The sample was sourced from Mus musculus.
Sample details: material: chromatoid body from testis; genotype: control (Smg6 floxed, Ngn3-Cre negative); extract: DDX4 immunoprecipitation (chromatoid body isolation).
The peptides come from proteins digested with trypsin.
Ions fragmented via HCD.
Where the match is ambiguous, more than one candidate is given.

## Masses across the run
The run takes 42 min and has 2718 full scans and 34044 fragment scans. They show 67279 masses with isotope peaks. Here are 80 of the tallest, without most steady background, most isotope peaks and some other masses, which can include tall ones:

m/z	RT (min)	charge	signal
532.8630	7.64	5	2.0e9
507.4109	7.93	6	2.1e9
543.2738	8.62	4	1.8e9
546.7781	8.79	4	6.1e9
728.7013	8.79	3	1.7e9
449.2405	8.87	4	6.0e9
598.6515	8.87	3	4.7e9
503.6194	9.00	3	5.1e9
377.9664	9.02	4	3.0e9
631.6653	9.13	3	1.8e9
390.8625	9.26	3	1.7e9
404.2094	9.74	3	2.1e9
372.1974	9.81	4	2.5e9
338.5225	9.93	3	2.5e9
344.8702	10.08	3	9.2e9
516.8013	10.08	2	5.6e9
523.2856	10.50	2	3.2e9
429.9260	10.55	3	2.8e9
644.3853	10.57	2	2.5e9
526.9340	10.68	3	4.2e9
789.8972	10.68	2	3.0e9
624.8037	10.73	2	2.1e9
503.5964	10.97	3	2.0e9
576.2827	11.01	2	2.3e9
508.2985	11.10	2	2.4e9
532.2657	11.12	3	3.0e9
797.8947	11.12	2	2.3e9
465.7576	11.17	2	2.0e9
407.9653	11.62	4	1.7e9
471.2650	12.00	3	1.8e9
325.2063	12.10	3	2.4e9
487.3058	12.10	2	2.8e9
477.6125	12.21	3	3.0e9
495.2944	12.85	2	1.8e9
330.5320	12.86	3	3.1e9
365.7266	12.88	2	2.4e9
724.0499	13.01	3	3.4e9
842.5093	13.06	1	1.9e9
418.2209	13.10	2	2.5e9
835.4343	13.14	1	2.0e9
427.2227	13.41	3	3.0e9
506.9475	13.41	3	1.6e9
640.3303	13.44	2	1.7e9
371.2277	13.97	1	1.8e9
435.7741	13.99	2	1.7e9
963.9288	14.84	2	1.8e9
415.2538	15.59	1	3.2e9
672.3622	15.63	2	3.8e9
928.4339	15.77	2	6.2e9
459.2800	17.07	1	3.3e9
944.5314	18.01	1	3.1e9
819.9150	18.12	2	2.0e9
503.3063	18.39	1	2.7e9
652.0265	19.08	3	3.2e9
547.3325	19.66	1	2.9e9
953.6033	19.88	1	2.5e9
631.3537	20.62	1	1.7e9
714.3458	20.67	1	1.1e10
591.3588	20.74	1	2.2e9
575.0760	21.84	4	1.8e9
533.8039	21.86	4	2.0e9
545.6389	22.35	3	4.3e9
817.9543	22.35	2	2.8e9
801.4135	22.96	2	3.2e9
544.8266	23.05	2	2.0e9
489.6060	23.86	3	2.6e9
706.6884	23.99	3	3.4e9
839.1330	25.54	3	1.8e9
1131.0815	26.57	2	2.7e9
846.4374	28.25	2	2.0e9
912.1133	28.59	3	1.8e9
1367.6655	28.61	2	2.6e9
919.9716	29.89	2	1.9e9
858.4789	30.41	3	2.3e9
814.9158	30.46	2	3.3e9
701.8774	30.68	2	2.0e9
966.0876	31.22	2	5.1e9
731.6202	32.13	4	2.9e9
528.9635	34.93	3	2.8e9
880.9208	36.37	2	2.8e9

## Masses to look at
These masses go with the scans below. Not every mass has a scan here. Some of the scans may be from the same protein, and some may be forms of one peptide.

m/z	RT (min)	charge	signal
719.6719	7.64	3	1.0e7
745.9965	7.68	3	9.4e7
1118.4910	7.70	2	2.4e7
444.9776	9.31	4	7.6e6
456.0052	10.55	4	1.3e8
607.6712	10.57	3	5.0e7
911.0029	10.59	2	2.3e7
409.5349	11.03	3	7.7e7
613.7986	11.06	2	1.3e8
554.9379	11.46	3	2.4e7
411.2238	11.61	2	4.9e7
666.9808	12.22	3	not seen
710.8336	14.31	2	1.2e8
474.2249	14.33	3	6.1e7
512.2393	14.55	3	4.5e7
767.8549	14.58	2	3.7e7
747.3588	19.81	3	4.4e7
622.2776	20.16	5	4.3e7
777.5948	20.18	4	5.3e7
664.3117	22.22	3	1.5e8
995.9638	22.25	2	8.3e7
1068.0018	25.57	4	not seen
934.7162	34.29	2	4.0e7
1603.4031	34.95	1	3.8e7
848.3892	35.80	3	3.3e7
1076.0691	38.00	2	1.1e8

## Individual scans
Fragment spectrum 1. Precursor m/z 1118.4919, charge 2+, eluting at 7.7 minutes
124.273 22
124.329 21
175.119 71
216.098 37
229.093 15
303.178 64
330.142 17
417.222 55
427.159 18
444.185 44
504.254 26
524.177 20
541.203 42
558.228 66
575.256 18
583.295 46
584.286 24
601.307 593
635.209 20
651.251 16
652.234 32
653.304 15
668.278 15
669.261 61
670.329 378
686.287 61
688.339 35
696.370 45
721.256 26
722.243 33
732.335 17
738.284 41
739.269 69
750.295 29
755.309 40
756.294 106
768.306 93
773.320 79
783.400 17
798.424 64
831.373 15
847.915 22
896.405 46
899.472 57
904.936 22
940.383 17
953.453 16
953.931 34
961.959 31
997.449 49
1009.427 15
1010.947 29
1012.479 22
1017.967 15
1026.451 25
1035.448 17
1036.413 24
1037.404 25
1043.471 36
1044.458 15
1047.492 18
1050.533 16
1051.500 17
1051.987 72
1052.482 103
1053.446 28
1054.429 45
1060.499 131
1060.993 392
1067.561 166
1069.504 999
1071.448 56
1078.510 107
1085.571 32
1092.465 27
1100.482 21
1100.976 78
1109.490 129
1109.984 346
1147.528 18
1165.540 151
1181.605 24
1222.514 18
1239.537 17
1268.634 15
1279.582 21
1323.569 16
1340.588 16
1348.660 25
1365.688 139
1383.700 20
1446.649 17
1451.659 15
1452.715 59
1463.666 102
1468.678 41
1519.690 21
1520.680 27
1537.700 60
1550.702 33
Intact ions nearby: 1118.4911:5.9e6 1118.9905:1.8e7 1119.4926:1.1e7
What it could be:
1. NTNNNQSPSNPATKS[+79.9663]PSNQR, 0.99
Source protein: A-kinase anchor protein 4 (Akap4, Q60662)
Assignments: 175.119: y1; 216.098: b2; 229.093: internal NN; 303.178: y2; 330.142: b3; 417.222: y3; 427.159: b4-NH3; 444.185: b4; 504.254: y4; 541.203: b5-NH3; 558.228: b5; 583.295: y5-H2O; 584.286: y5-NH3; 601.307: y5; 668.278: b6-H2O; 669.261: b6-NH3; 670.329: y6-H3PO4; 686.287: b6; 732.335: y13(2+); 750.295: y6-H2O; 755.309: b7-H2O; 756.294: b7-NH3; 768.306: y6; 773.320: b7; 798.424: y7-H3PO4; 831.373: y15-NH3(2+); 847.915: y16-H3PO4(2+); 896.405: y7; 899.472: y8-H3PO4; 904.936: y17-H3PO4(2+); 940.383: b9-NH3; 953.931: y17(2+); 961.959: y18-H3PO4(2+); 997.449: y8; 1010.947: y18(2+); 1012.479: y19-H3PO4(2+); 1053.446: b10-H2O; 1054.429: b10-NH3; 1067.561: y10-H3PO4; 1069.504: prec-H3PO4(2+); 1071.448: b10; 1109.490: prec-H2O(2+); 1109.984: prec-NH3(2+); 1147.528: y10-H2O; 1165.540: y10; 1181.605: y11-H3PO4; 1222.514: b12-NH3; 1239.537: b12; 1268.634: y12-H3PO4; 1279.582: y11; 1323.569: b13-NH3; 1340.588: b13; 1365.688: y13-H3PO4; 1446.649: y13-NH3; 1451.659: b14-NH3; 1452.715: y14-H3PO4; 1463.666: y13; 1468.678: b14; 1537.700: b15-H3PO4; 1550.702: y14

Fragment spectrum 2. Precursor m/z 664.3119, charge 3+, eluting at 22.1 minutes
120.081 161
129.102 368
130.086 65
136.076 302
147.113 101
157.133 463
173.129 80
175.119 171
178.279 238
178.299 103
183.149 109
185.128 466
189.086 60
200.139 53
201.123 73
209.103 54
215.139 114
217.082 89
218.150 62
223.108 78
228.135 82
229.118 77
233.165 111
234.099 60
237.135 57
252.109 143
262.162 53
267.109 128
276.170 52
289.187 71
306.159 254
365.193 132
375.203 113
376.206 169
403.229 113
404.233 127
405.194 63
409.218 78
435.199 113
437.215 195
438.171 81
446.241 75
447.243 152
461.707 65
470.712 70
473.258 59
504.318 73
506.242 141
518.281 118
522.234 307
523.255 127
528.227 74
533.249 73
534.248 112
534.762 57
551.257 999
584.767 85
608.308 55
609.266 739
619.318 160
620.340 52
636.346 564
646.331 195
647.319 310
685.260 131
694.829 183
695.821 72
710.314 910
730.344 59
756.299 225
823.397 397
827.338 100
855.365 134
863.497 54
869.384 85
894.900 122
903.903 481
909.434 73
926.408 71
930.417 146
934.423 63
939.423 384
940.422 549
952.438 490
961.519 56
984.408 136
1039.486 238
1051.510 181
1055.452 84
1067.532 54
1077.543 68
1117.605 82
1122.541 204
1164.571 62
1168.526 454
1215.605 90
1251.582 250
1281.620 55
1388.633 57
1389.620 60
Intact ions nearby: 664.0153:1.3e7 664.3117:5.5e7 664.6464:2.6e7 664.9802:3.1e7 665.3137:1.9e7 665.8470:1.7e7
What it could be:
1. IASEMAHEAVELTSSEMR, 0.99
Source protein: A-kinase anchor protein 4 (Akap4, Q60662)
Assignments: 157.133: a2; 175.119: y1; 185.128: b2; 189.086: internal TS; 201.123: internal VE-CO; 209.103: y3-H2O(2+); 215.139: internal LT; 217.082: internal SE; 229.118: internal VE; 267.109: internal HE; 306.159: y2; 435.199: y3; 437.215: internal HEAV; 461.707: b9-H2O(2+); 470.712: b9(2+); 522.234: y4; 584.767: b11(2+); 609.266: y5; 694.829: y12(2+); 710.314: y6; 730.344: y13(2+); 823.397: y7; 869.384: b8; 894.900: y16-H2O(2+); 903.903: y16(2+); 930.417: y17-H2O(2+); 934.423: y8-H2O; 939.423: y17(2+); 940.422: b9; 952.438: y8; 1039.486: b10; 1051.510: y9; 1122.541: y10; 1168.526: b11; 1251.582: y11; 1281.620: b12; 1388.633: y12

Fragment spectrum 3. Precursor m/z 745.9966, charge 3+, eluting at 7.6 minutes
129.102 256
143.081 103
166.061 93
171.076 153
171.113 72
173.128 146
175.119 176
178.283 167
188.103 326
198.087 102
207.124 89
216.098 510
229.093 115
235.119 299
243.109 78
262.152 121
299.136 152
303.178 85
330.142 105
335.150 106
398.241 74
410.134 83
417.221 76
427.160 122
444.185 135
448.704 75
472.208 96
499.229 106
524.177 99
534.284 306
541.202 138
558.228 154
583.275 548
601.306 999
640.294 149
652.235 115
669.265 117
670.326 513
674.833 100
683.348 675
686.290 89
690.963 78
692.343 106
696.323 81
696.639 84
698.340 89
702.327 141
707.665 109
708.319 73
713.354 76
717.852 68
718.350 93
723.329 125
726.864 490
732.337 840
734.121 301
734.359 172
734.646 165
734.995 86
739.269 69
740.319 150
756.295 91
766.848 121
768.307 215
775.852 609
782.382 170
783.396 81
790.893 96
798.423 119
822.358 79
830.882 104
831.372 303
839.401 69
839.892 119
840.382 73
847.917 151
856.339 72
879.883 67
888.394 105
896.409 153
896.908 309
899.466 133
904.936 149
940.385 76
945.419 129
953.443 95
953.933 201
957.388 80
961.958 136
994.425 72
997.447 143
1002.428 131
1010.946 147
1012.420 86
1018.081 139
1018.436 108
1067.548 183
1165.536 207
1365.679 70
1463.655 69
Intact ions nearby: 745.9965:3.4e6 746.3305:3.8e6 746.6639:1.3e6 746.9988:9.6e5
The same neutral mass as scan 1, at another charge and at about the same time. Shared peaks include scan 1's y6, y7, y8, y10, y13, y13(2+), y17(2+) and y18(2+).
What it could be:
1. NTNNNQSPSNPATKS[+79.9663]PSNQR, 0.98
Source protein: A-kinase anchor protein 4 (Akap4, Q60662)
Assignments: 175.119: y1; 188.103: a2; 198.087: b2-H2O; 216.098: b2; 229.093: internal NN; 243.109: internal NQ; 299.136: internal PSN; 303.178: y2; 330.142: b3; 398.241: internal PATK; 417.221: y3; 427.160: b4-NH3; 444.185: b4; 448.704: y7(2+); 499.229: y8(2+); 534.284: y10-H3PO4(2+); 541.202: b5-NH3; 558.228: b5; 583.275: y10(2+); 601.306: y5; 640.294: y11(2+); 669.265: b6-NH3; 670.326: y6-H3PO4; 683.348: y13-H3PO4(2+); 686.290: b6; 723.329: y13-H2O(2+); 726.864: y14-H3PO4(2+); 732.337: y13(2+); 740.319: prec-NH3(3+); 756.295: b7-NH3; 766.848: y14-H2O(2+); 768.307: y6; 775.852: y14(2+); 790.893: y15-H3PO4(2+); 798.423: y7-H3PO4; 830.882: y15-H2O(2+); 831.372: y15-NH3(2+); 847.917: y16-H3PO4(2+); 888.394: y16-NH3(2+); 896.409: y7; 896.908: y16(2+); 899.466: y8-H3PO4; 904.936: y17-H3PO4(2+); 940.385: b9-NH3; 945.419: y17-NH3(2+); 953.933: y17(2+); 961.958: y18-H3PO4(2+); 997.447: y8; 1002.428: y18-NH3(2+); 1010.946: y18(2+); 1165.536: y10; 1365.679: y13-H3PO4; 1463.655: y13

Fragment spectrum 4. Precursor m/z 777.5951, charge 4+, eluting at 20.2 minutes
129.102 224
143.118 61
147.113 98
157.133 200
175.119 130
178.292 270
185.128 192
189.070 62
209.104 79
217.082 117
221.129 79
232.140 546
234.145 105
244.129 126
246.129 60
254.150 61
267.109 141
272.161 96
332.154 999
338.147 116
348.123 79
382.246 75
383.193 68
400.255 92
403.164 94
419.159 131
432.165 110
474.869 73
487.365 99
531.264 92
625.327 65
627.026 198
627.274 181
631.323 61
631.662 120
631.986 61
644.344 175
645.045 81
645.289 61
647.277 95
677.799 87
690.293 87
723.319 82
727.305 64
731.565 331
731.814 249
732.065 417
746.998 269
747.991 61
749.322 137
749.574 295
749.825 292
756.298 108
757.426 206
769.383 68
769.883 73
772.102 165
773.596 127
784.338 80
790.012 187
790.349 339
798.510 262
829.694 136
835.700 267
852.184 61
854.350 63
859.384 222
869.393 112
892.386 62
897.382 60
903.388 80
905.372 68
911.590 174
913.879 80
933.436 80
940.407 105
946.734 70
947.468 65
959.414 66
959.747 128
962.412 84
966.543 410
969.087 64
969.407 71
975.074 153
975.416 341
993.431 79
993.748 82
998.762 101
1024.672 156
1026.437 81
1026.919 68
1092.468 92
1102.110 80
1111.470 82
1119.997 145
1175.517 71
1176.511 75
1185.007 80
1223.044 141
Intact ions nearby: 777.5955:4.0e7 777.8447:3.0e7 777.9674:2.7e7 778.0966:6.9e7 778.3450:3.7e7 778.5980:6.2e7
Against scan 2, this peptide measures about 1116.44 Da heavier. The peaks in common include scan 2's b2, b8, b9 and y1.
What it could be:
1. IASEMAHEAVELTSSEMRGNGEDC[+57.0215]RDGR, 0.99
Source protein: A-kinase anchor protein 4 (Akap4, Q60662)
Assignments: 157.133: a2; 175.119: y1; 185.128: b2; 232.140: y2; 254.150: b3-H2O; 272.161: b3; 332.154: y5(2+); 338.147: internal AHE; 348.123: internal SEM; 383.193: b4-H2O; 419.159: internal ASEM; 432.165: internal DC[+57.0215]R; 474.869: y12(3+); 645.289: y5-H2O; 647.277: y17(3+); 690.293: y18(3+); 723.319: y19(3+); 731.565: y26(4+); 731.814: y26(4+) isotope; 732.065: y26(4+) 2nd isotope; 746.998: y20(3+); 749.322: y27(4+); 749.574: y27(4+) isotope; 749.825: y27(4+) 2nd isotope; 790.012: y21(3+); 790.349: y21(3+) isotope; 835.700: y22(3+); 854.350: y15-H2O(2+); 859.384: y23(3+); 869.393: b8; 905.372: y16-NH3(2+); 913.879: y16(2+); 940.407: b9; 959.414: b26(3+); 959.747: b26(3+) isotope; 975.074: y26(3+); 975.416: y26(3+) isotope; 998.762: y27(3+); 1026.437: y18-NH3(2+); 1111.470: y20-NH3(2+); 1119.997: y20(2+); 1175.517: y21-H2O(2+); 1223.044: b23(2+)

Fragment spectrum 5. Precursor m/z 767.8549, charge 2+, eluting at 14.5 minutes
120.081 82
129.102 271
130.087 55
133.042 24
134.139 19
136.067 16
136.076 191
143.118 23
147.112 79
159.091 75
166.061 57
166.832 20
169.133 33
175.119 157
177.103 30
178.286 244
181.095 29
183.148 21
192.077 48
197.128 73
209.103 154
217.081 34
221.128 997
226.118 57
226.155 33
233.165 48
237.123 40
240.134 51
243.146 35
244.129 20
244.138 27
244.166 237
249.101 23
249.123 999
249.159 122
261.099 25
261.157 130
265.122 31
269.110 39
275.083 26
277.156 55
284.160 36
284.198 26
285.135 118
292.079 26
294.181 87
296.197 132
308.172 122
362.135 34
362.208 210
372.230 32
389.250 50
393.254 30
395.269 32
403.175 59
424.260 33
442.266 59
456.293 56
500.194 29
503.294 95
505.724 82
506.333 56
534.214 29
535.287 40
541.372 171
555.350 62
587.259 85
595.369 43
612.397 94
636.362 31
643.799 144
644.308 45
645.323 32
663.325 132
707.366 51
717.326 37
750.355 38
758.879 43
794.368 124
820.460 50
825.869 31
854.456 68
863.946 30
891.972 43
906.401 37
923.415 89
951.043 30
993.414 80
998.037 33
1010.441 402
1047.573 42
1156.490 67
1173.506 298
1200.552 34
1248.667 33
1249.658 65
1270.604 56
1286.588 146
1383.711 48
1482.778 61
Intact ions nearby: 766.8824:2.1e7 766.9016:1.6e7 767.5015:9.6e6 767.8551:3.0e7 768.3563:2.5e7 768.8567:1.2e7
What it could be:
1. TFLYSEMC[+57.0215]NKNK, 0.99
Source protein: A-kinase anchor protein 4 (Akap4, Q60662)
Assignments: 120.081: Imm-F; 129.102: y1-H2O; 130.087: y1-NH3; 133.042: Imm-C(cam); 136.076: Imm-Y; 147.112: y1; 217.081: internal SE; 221.128: a2; 243.146: y2-H2O; 244.129: y2-NH3; 249.123: b2; 249.159: internal LY-CO; 261.157: y2; 275.083: internal C[+57.0215]N; 277.156: internal LY; 292.079: internal MC[+57.0215]; 362.208: b3; 389.250: y3; 403.175: internal C[+57.0215]NK; 503.294: y4; 505.724: y8(2+); 534.214: internal MC[+57.0215]NK; 587.259: y9(2+); 643.799: y10(2+); 663.325: y5; 717.326: y11(2+); 794.368: y6; 923.415: y7; 993.414: y8-NH3; 1010.441: y8; 1173.506: y9; 1286.588: y10

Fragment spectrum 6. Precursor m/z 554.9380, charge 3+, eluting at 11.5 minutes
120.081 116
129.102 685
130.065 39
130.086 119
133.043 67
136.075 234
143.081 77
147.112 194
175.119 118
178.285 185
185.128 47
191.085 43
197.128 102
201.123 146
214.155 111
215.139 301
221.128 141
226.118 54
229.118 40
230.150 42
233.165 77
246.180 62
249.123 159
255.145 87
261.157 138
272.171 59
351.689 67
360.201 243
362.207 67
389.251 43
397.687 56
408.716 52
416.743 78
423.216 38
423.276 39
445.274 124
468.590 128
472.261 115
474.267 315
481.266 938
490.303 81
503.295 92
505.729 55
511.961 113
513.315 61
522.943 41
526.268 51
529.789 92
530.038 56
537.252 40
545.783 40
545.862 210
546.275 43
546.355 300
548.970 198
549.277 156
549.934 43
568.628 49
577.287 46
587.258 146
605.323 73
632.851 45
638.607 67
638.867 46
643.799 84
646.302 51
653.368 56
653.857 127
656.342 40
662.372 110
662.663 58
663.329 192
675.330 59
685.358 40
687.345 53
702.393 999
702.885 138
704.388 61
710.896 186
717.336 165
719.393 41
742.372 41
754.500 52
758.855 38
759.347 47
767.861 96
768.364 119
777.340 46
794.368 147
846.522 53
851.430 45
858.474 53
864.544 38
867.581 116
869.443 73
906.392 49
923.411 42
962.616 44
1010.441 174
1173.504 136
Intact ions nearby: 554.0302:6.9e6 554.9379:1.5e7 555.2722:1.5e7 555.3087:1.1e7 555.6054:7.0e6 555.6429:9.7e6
Relative to scan 5, this peptide measures about 128.10 Da heavier. Shared peaks include scan 5's y6, y7, y8, y8(2+), y9, y9(2+), y10(2+) and y11(2+). Shifted by that mass: scan 5's b3 to 490.303 (b4 here).
What it could be:
1. KTFLYSEMC[+57.0215]NKNK, 0.99
Source protein: A-kinase anchor protein 4 (Akap4, Q60662)
Assignments: 120.081: Imm-F; 129.102: y1-H2O; 130.086: y1-NH3; 133.043: Imm-C(cam); 136.075: Imm-Y; 147.112: y1; 230.150: b2; 261.157: y2; 362.207: internal TFL; 389.251: y3; 397.687: y6(2+); 490.303: b4; 503.295: y4; 505.729: y8(2+); 587.258: y9(2+); 643.799: y10(2+); 646.302: y5-NH3; 653.368: b5; 663.329: y5; 717.336: y11(2+); 758.855: b12(2+); 759.347: y12-NH3(2+); 767.861: y12(2+); 768.364: y12(2+) isotope; 777.340: y6-NH3; 794.368: y6; 851.430: b7-H2O; 869.443: b7; 906.392: y7-NH3; 923.411: y7; 1010.441: y8; 1173.504: y9

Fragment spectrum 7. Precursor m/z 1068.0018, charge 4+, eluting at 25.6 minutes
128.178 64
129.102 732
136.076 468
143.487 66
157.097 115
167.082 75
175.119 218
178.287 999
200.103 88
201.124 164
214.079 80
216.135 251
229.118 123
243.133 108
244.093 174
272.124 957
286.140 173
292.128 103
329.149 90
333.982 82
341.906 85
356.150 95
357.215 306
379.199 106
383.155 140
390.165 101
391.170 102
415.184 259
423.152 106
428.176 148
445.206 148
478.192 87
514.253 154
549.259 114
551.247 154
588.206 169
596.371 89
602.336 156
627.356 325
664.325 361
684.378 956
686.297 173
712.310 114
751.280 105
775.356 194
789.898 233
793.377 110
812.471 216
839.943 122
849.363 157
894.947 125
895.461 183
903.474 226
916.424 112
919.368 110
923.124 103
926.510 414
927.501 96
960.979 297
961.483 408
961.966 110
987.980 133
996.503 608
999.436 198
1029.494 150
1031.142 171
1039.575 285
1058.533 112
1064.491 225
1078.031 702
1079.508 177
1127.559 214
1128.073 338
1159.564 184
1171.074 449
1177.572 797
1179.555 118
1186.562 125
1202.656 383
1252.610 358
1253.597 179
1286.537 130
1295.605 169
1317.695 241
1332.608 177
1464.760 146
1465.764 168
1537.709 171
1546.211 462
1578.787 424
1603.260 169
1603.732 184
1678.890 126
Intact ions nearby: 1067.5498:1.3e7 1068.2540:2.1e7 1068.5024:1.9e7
What it could be:
1. VGDLEGDYSKIPSENC[+57.0215]YSVYADQVNFDYLNKGPQNLR via the M+1 peak, 0.98
Source protein: A-kinase anchor protein 4 (Akap4, Q60662)
Assignments: 129.102: a2; 136.076: Imm-Y; 157.097: b2; 175.119: y1; 201.124: internal DL-CO; 216.135: internal SK; 229.118: internal DL; 243.133: internal LE; 244.093: internal EN; 272.124: b3; 286.140: internal GDL; 379.199: internal YSK; 415.184: internal GDLE; 423.152: internal GDYS; 428.176: internal PSEN; 478.192: internal YADQ; 514.253: b5; 588.206: internal PSENC[+57.0215]; 627.356: y5; 684.378: y6; 686.297: b7; 789.898: y13(2+); 812.471: y7; 849.363: b8; 894.947: y15-NH3(2+); 903.474: y15(2+); 926.510: y8; 960.979: y16(2+); 961.483: y16(2+) isotope; 987.980: y17-NH3(2+); 996.503: y17(2+); 999.436: b18-NH3(2+); 1031.142: y26(3+); 1064.491: b10; 1078.031: y18(2+); 1127.559: y19(2+); 1159.564: b11-H2O; 1171.074: y20(2+); 1177.572: b11; 1202.656: y10; 1252.610: y21(2+); 1317.695: y11; 1332.608: y22(2+); 1464.760: y12; 1465.764: y12 isotope; 1537.709: y26-NH3(2+); 1546.211: y26(2+); 1578.787: y13

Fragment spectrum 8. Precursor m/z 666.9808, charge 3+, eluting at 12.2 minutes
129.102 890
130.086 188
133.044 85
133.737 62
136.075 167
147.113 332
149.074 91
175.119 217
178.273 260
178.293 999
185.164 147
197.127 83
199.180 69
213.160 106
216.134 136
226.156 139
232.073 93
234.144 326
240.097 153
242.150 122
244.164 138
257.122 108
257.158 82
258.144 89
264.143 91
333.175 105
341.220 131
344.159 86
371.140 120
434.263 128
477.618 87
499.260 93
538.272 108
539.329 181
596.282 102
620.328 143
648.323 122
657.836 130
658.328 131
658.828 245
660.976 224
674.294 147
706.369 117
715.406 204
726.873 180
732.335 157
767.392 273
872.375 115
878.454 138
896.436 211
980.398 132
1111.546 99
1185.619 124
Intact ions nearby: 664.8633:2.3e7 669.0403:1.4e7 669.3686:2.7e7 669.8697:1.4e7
What it could be:
1. QQMC[+57.0215]PKDSKEFADSISK, 0.99
Source protein: A-kinase anchor protein 4 (Akap4, Q60662)
Assignments: 129.102: y1-H2O; 130.086: y1-NH3; 133.044: Imm-C(cam); 147.113: y1; 216.134: y2-H2O; 234.144: y2; 240.097: b2-NH3; 257.122: b2; 371.140: b3-NH3; 434.263: y4; 620.328: y6; 660.976: prec-H2O(3+); 767.392: y7; 896.436: y8; 1111.546: y10

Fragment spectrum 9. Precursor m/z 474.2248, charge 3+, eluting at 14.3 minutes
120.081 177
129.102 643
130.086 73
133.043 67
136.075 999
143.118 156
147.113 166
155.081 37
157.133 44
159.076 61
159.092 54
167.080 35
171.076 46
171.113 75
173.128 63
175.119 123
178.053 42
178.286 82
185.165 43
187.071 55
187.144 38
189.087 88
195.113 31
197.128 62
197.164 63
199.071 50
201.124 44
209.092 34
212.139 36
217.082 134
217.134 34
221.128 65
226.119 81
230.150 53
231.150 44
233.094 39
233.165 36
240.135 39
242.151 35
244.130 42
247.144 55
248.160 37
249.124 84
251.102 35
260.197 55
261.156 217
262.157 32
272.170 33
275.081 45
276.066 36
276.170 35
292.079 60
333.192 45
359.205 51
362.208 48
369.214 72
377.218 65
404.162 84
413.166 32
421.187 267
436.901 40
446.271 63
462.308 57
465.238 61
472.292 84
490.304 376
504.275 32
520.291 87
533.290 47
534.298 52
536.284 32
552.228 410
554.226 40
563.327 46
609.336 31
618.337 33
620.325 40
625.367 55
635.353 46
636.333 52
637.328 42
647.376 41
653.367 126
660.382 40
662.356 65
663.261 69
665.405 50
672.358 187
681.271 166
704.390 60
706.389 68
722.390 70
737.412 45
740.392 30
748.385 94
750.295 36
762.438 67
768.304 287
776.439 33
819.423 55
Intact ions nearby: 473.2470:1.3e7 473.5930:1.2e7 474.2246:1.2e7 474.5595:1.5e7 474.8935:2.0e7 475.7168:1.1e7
Relative to scan 6, this peptide measures about 242.14 Da lighter. The peaks in common include that scan's b2, b4, b5, y1 and y2. Shifted by that mass: scan 6's y5 to 421.187 (y3 here), y6 to 552.228 (y4 here), y7 to 681.271 (y5 here), y8 to 768.304 (y6 here).
What it could be:
1. KTFLYSEMC[+57.0215]NK, 0.99
Source protein: A-kinase anchor protein 4 (Akap4, Q60662)
Assignments: 120.081: Imm-F; 129.102: y1-H2O; 130.086: y1-NH3; 133.043: Imm-C(cam); 136.075: Imm-Y; 147.113: y1; 189.087: internal SE-CO; 199.071: internal SE-H2O; 212.139: b2-H2O; 217.082: internal SE; 221.128: internal TF-CO; 230.150: b2; 233.094: internal YS-H2O; 244.130: y2-NH3; 249.124: internal TF; 251.102: internal YS; 261.156: y2; 275.081: internal C[+57.0215]N; 292.079: internal MC[+57.0215]; 359.205: b3-H2O; 362.208: internal TFL; 377.218: b3; 404.162: y3-NH3; 421.187: y3; 462.308: a4; 472.292: b4-H2O; 490.304: b4; 552.228: y4; 635.353: b5-H2O; 653.367: b5; 663.261: y5-H2O; 681.271: y5; 722.390: b6-H2O; 740.392: b6; 750.295: y6-H2O; 768.304: y6

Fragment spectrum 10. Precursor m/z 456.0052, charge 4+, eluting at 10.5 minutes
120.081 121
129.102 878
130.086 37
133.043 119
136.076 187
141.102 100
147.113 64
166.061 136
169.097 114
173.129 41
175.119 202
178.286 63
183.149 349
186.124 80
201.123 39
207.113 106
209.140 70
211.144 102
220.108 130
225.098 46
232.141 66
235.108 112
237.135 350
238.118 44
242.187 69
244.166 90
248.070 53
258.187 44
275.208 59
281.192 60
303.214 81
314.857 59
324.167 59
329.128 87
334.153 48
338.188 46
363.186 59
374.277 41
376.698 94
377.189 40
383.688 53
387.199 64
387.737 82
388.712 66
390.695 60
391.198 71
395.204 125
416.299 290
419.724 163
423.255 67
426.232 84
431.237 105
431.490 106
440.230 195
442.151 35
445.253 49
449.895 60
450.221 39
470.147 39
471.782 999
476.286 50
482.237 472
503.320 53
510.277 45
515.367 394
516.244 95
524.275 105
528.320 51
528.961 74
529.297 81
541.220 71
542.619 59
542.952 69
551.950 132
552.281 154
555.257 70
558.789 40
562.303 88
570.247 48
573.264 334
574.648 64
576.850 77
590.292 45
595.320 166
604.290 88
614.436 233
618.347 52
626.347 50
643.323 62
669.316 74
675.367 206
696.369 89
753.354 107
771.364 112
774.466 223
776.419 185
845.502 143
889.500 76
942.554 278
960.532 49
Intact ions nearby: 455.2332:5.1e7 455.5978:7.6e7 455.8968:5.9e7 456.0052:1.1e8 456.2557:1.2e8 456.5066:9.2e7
What it could be:
1. VHSC[+57.0215]GKPIPAC[+57.0215]VVLKR, 0.99
Source protein: A-kinase anchor protein 4 (Akap4, Q60662)
Assignments: 133.043: Imm-C(cam); 175.119: y1; 209.140: a2; 237.135: b2; 258.187: y4(2+); 303.214: y2; 314.857: y8(3+); 324.167: b3; 329.128: internal PAC[+57.0215]; 383.688: b7(2+); 387.737: y6(2+); 416.299: y3; 423.255: y7(2+); 431.237: y15(4+); 431.490: y15(4+) isotope; 440.230: b8(2+); 442.151: internal HSC[+57.0215]G; 471.782: y8(2+); 515.367: y4; 524.275: b10(2+); 528.320: y9(2+); 528.961: y14(3+); 529.297: y14(3+) isotope; 541.220: b5; 574.648: y15(3+); 576.850: y10(2+); 604.290: b11(2+); 614.436: y5; 669.316: b6; 774.466: y6; 845.502: y7; 942.554: y8
Apparently also in the isolation window: LKYALTGDEVKK (3+, m/z 455.60): 147.113: y1; 242.187: b2; 275.208: y2; 374.277: y3; 476.286: b4; 503.320: y4; 618.347: y5; 675.367: y6; 776.419: y7; 889.500: y8; 960.532: y9

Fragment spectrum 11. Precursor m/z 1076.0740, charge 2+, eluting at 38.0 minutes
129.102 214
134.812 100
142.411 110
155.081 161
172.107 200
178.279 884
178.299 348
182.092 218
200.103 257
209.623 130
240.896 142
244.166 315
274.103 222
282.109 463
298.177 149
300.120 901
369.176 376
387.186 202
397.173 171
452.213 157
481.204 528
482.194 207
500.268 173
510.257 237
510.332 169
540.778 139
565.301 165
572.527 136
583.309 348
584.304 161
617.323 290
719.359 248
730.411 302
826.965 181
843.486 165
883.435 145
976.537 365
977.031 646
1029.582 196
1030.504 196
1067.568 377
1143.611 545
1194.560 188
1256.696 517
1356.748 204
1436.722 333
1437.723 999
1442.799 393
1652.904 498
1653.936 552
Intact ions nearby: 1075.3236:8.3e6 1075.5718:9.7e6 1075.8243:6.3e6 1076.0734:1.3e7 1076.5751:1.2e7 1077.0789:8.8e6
What it could be:
1. QAPSDPISVLNWLLNDLQK, 0.99
Source protein: A-kinase anchor protein 4 (Akap4, Q60662)
Assignments: 129.102: y1-H2O; 172.107: a2; 182.092: b2-H2O; 200.103: b2; 282.109: internal PSD-H2O; 298.177: internal PIS; 300.120: internal PSD; 397.173: internal PSDP; 481.204: b5-H2O; 482.194: b5-NH3; 510.257: internal PSDPI; 617.323: y5; 730.411: y6; 826.965: y14(2+); 843.486: y7; 976.537: y17(2+); 977.031: y17(2+) isotope; 1029.582: y8; 1067.568: prec-NH3(2+); 1143.611: y9; 1256.696: y10; 1442.799: y12
Apparently also in the isolation window: DASILTIPMHFWALFYPK (2+, m/z 1075.56): 244.166: y2; 274.103: b3; 387.186: b4; 500.268: b5; 1436.722: y11

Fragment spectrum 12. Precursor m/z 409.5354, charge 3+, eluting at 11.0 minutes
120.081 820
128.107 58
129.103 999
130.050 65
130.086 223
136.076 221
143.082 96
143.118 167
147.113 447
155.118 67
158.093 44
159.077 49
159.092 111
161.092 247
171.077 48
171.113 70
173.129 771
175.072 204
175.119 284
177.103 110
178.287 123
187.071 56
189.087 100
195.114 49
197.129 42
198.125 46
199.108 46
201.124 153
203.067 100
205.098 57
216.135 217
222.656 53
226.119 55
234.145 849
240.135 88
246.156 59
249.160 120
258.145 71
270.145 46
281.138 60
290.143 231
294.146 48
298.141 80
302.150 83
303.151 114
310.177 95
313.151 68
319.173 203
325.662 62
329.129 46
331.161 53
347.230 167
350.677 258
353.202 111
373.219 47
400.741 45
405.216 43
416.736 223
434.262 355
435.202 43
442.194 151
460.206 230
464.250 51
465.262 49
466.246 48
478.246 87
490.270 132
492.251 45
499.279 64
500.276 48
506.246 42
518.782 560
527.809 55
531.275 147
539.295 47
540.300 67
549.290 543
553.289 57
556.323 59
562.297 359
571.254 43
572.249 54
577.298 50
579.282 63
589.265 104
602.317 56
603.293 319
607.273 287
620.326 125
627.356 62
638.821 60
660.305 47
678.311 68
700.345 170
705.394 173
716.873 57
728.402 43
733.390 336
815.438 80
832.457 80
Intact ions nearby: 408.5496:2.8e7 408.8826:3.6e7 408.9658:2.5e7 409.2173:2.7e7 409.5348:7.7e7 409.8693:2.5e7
Against scan 8, the neutral mass is about 772.34 Da lighter. Recurring here: that scan's y1, y2, y4 and y6.
What it could be:
1. DSKEFADSISK, 0.99
Source protein: A-kinase anchor protein 4 (Akap4, Q60662)
Assignments: 120.081: Imm-F; 129.103: y1-H2O; 130.086: y1-NH3; 147.113: y1; 175.072: a2; 203.067: b2; 216.135: y2-H2O; 234.145: y2; 302.150: y6-NH3(2+); 313.151: b3-H2O; 331.161: b3; 347.230: y3; 405.216: internal KEF; 434.262: y4; 442.194: b4-H2O; 460.206: b4; 531.275: y5-H2O; 549.290: y5; 579.282: a5; 589.265: b5-H2O; 602.317: y6-H2O; 607.273: b5; 620.326: y6; 660.305: b6-H2O; 678.311: b6

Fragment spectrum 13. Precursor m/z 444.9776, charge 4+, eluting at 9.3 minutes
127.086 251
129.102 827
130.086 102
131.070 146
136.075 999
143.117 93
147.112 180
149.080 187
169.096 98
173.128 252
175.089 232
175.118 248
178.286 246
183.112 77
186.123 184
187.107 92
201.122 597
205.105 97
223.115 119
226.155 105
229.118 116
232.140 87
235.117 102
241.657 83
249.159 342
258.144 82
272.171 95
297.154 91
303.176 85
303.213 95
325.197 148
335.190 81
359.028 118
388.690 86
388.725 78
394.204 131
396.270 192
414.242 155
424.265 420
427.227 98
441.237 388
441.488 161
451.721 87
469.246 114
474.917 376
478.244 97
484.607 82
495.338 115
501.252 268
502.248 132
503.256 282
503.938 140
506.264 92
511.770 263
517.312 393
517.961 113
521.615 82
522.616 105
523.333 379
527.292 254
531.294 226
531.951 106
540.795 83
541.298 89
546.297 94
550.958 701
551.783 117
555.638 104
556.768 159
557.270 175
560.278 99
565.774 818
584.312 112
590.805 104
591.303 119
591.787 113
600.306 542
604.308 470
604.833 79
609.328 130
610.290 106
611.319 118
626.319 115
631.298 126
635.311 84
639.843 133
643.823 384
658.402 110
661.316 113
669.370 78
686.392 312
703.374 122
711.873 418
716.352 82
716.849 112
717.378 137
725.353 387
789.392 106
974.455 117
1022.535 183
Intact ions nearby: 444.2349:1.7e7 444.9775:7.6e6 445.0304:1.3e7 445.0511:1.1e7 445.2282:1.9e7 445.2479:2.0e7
What it could be:
1. VDLYSPKGQQDQDRK, 0.99
Source protein: A-kinase anchor protein 4 (Akap4, Q60662)
Assignments: 129.102: y1-H2O; 130.086: y1-NH3; 136.075: Imm-Y; 147.112: y1; 187.107: a2; 303.213: y2; 546.297: y4; 551.783: y9(2+); 560.278: b5-H2O; 591.303: y10-H2O(2+); 591.787: y10-NH3(2+); 600.306: y10(2+); 635.311: y11-NH3(2+); 643.823: y11(2+); 661.316: y5; 716.352: y12-H2O(2+); 716.849: y12-NH3(2+); 725.353: y12(2+); 789.392: y6; 974.455: y8

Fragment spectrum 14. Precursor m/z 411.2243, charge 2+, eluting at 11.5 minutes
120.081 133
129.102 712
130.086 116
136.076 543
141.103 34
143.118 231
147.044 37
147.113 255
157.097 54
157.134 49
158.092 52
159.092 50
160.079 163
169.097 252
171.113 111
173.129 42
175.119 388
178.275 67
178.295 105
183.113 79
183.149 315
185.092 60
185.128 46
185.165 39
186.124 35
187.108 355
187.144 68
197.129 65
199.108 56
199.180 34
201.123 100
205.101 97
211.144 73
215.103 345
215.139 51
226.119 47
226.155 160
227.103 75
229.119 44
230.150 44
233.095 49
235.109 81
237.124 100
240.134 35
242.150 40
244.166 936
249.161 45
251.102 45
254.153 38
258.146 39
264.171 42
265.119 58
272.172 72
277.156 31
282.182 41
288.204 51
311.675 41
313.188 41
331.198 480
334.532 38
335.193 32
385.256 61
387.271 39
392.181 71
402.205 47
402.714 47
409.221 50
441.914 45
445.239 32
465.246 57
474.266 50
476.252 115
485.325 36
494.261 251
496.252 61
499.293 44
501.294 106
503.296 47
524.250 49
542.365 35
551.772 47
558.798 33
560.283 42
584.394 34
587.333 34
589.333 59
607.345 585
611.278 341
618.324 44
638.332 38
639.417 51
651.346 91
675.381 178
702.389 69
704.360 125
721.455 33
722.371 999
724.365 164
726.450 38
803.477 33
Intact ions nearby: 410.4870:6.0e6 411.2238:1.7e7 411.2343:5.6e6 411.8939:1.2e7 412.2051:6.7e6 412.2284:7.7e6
What it could be:
1. VDLYSPK, 0.99
Source protein: A-kinase anchor protein 4 (Akap4, Q60662)
Assignments: 129.102: y1-H2O; 130.086: y1-NH3; 136.076: Imm-Y; 147.113: y1; 157.097: internal SP-CO; 185.092: internal SP; 187.108: a2; 201.123: internal DL-CO; 215.103: b2; 226.155: y2-H2O; 229.119: internal DL; 244.166: y2; 249.161: internal LY-CO; 251.102: internal YS; 277.156: internal LY; 313.188: y3-H2O; 331.198: y3; 392.181: internal DLY; 402.714: prec-NH3(2+); 476.252: y4-H2O; 494.261: y4; 589.333: y5-H2O; 607.345: y5; 704.360: y6-H2O; 722.371: y6

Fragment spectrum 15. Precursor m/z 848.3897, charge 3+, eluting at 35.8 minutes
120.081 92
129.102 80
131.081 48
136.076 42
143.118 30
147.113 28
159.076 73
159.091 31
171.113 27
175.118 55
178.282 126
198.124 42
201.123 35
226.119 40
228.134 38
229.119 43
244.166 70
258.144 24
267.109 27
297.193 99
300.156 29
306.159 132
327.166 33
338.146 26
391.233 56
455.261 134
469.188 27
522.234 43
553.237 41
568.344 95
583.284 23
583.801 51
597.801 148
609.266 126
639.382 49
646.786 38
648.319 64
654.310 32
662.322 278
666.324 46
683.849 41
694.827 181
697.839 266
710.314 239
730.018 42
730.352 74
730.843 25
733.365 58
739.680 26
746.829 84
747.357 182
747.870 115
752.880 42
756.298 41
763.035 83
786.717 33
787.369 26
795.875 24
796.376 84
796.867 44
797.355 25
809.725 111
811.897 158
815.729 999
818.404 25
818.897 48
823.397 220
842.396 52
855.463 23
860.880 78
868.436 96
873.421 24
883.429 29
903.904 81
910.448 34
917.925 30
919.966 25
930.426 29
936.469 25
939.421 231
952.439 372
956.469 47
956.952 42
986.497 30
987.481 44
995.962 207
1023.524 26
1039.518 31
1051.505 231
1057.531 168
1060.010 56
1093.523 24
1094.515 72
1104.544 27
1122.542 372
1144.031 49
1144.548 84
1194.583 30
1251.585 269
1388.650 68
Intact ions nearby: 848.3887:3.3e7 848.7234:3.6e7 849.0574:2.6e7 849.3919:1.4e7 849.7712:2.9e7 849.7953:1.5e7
Compared with scan 2, the neutral mass is about 552.23 Da heavier. Shared peaks include scan 2's y9, y10, y11, y12, y12(2+), y13(2+), y16(2+) and y17(2+). Shifted by that mass, divided by the ion's charge: scan 2's b9(2+) to 746.829 (b14(2+) here), b11(2+) to 860.880 (b16(2+) here).
What it could be:
1. SAVS[+79.9663]KIASEMAHEAVELTSSEMR, 0.99
Source protein: A-kinase anchor protein 4 (Akap4, Q60662)
Assignments: 131.081: a2; 143.118: internal AV-CO; 159.076: b2; 171.113: internal AV; 175.118: y1; 201.123: internal VE-CO; 228.134: b5-H3PO4(2+); 229.119: internal VE; 258.144: b3; 267.109: internal HE; 300.156: internal EAV; 306.159: y2; 327.166: b4-H3PO4; 338.146: internal AHE; 455.261: b5-H3PO4; 469.188: internal EMAH; 522.234: y4; 553.237: b5; 568.344: b6-H3PO4; 597.801: b12-H3PO4(2+); 609.266: y5; 639.382: b7-H3PO4; 646.786: b12(2+); 662.322: b13-H3PO4(2+); 666.324: b6; 694.827: y12(2+); 697.839: b14-H3PO4(2+); 710.314: y6; 730.352: y13(2+); 746.829: b14(2+); 811.897: b16-H3PO4(2+); 815.729: prec-H3PO4(3+); 823.397: y7; 855.463: b9-H3PO4; 860.880: b16(2+); 868.436: b17-H3PO4(2+); 903.904: y16(2+); 939.421: y17(2+); 952.439: y8; 986.497: b10-H3PO4; 995.962: y18(2+); 1051.505: y9; 1057.531: b11-H3PO4; 1060.010: y19(2+); 1094.515: y20-H3PO4(2+); 1104.544: y10-H2O; 1122.542: y10; 1194.583: b12-H3PO4; 1251.585: y11; 1388.650: y12

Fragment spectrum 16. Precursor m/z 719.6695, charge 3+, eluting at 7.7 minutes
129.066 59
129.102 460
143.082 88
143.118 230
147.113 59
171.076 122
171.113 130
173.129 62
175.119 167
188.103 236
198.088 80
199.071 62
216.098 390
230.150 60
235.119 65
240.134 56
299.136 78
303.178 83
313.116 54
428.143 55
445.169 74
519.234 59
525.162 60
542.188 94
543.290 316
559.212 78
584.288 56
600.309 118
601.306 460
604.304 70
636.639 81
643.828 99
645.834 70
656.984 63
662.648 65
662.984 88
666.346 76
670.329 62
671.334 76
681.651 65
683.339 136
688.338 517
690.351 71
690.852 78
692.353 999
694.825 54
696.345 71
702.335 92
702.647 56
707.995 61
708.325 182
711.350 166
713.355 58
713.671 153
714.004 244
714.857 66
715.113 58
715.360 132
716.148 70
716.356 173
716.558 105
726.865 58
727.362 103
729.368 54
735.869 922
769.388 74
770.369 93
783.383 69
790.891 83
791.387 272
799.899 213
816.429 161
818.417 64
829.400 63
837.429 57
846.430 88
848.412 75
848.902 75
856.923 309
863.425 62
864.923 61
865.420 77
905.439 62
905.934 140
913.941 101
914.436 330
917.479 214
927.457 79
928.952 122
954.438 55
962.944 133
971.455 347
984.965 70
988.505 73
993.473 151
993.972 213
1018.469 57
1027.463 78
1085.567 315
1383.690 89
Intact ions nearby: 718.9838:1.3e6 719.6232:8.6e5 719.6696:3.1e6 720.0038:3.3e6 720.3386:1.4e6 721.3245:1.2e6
What it could be:
1. NTNN[+0.9840]NQSPSNPATKSPSNQR, 0.50
2. NTN[+0.9840]NNQSPSNPATKSPSNQR, 0.50
Source protein: A-kinase anchor protein 4 (Akap4, Q60662)
Assignments, assuming the first: 175.119: y1; 188.103: a2; 198.088: b2-H2O; 199.071: b2-NH3; 216.098: b2; 230.150: internal TK; 299.136: internal PSN; 303.178: y2; 313.116: b3-NH3; 428.143: b4-NH3; 445.169: b4; 542.188: b5-NH3; 543.290: y10(2+); 559.212: b5; 600.309: y11(2+); 601.306: y5; 643.828: y12(2+); 670.329: y6-H2O; 681.651: y19(3+); 688.338: y6; 692.353: y13(2+); 713.671: prec-H2O(3+); 714.004: prec-H2O(3+) isotope; 726.865: y14-H2O(2+); 727.362: y14-NH3(2+); 735.869: y14(2+); 790.891: y15-H2O(2+); 791.387: y15-NH3(2+); 799.899: y15(2+); 816.429: y7; 848.412: y16-NH3(2+); 856.923: y16(2+); 905.439: y17-H2O(2+); 914.436: y17(2+); 917.479: y8; 962.944: y18-NH3(2+); 971.455: y18(2+); 1085.567: y10; 1383.690: y13

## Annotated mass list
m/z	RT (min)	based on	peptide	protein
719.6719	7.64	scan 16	NTNN[+0.9840]NQSPSNPATKSPSNQR (site uncertain)	Akap4
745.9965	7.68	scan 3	NTNNNQSPSNPATKS[+79.9663]PSNQR	Akap4
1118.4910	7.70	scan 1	NTNNNQSPSNPATKS[+79.9663]PSNQR	Akap4
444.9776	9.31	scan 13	VDLYSPKGQQDQDRK	Akap4
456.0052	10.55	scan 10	VHSC[+57.0215]GKPIPAC[+57.0215]VVLKR	Akap4
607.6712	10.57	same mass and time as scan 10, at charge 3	VHSC[+57.0215]GKPIPAC[+57.0215]VVLKR	Akap4
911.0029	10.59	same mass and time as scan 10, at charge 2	VHSC[+57.0215]GKPIPAC[+57.0215]VVLKR	Akap4
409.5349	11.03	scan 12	DSKEFADSISK	Akap4
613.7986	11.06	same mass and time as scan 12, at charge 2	DSKEFADSISK	Akap4
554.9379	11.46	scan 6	KTFLYSEMC[+57.0215]NKNK	Akap4
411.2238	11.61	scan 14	VDLYSPK	Akap4
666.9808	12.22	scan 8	QQMC[+57.0215]PKDSKEFADSISK	Akap4
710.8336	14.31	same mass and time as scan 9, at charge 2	KTFLYSEMC[+57.0215]NK	Akap4
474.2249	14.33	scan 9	KTFLYSEMC[+57.0215]NK	Akap4
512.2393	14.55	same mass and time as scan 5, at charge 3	TFLYSEMC[+57.0215]NKNK	Akap4
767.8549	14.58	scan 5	TFLYSEMC[+57.0215]NKNK	Akap4
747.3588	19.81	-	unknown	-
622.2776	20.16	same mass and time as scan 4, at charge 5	IASEMAHEAVELTSSEMRGNGEDC[+57.0215]RDGR	Akap4
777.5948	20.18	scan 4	IASEMAHEAVELTSSEMRGNGEDC[+57.0215]RDGR	Akap4
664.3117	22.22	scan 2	IASEMAHEAVELTSSEMR	Akap4
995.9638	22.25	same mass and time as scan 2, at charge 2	IASEMAHEAVELTSSEMR	Akap4
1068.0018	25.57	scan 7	VGDLEGDYSKIPSENC[+57.0215]YSVYADQVNFDYLNKGPQNLR via the M+1 peak	Akap4
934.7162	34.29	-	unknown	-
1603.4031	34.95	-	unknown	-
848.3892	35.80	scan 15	SAVS[+79.9663]KIASEMAHEAVELTSSEMR	Akap4
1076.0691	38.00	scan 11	QAPSDPISVLNWLLNDLQK	Akap4

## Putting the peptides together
- Scans 1, 2, 3, 4, 5, 6, 7, 8, 9, 10, 11, 12, 13, 14, 15 and 16: 14 peptides of A-kinase anchor protein 4 (Akap4, Q60662). These scans cover residues 26-40, 102-120, 140-176, 184-203, 264-309, 314-330 and 353-368 of its 849 residues.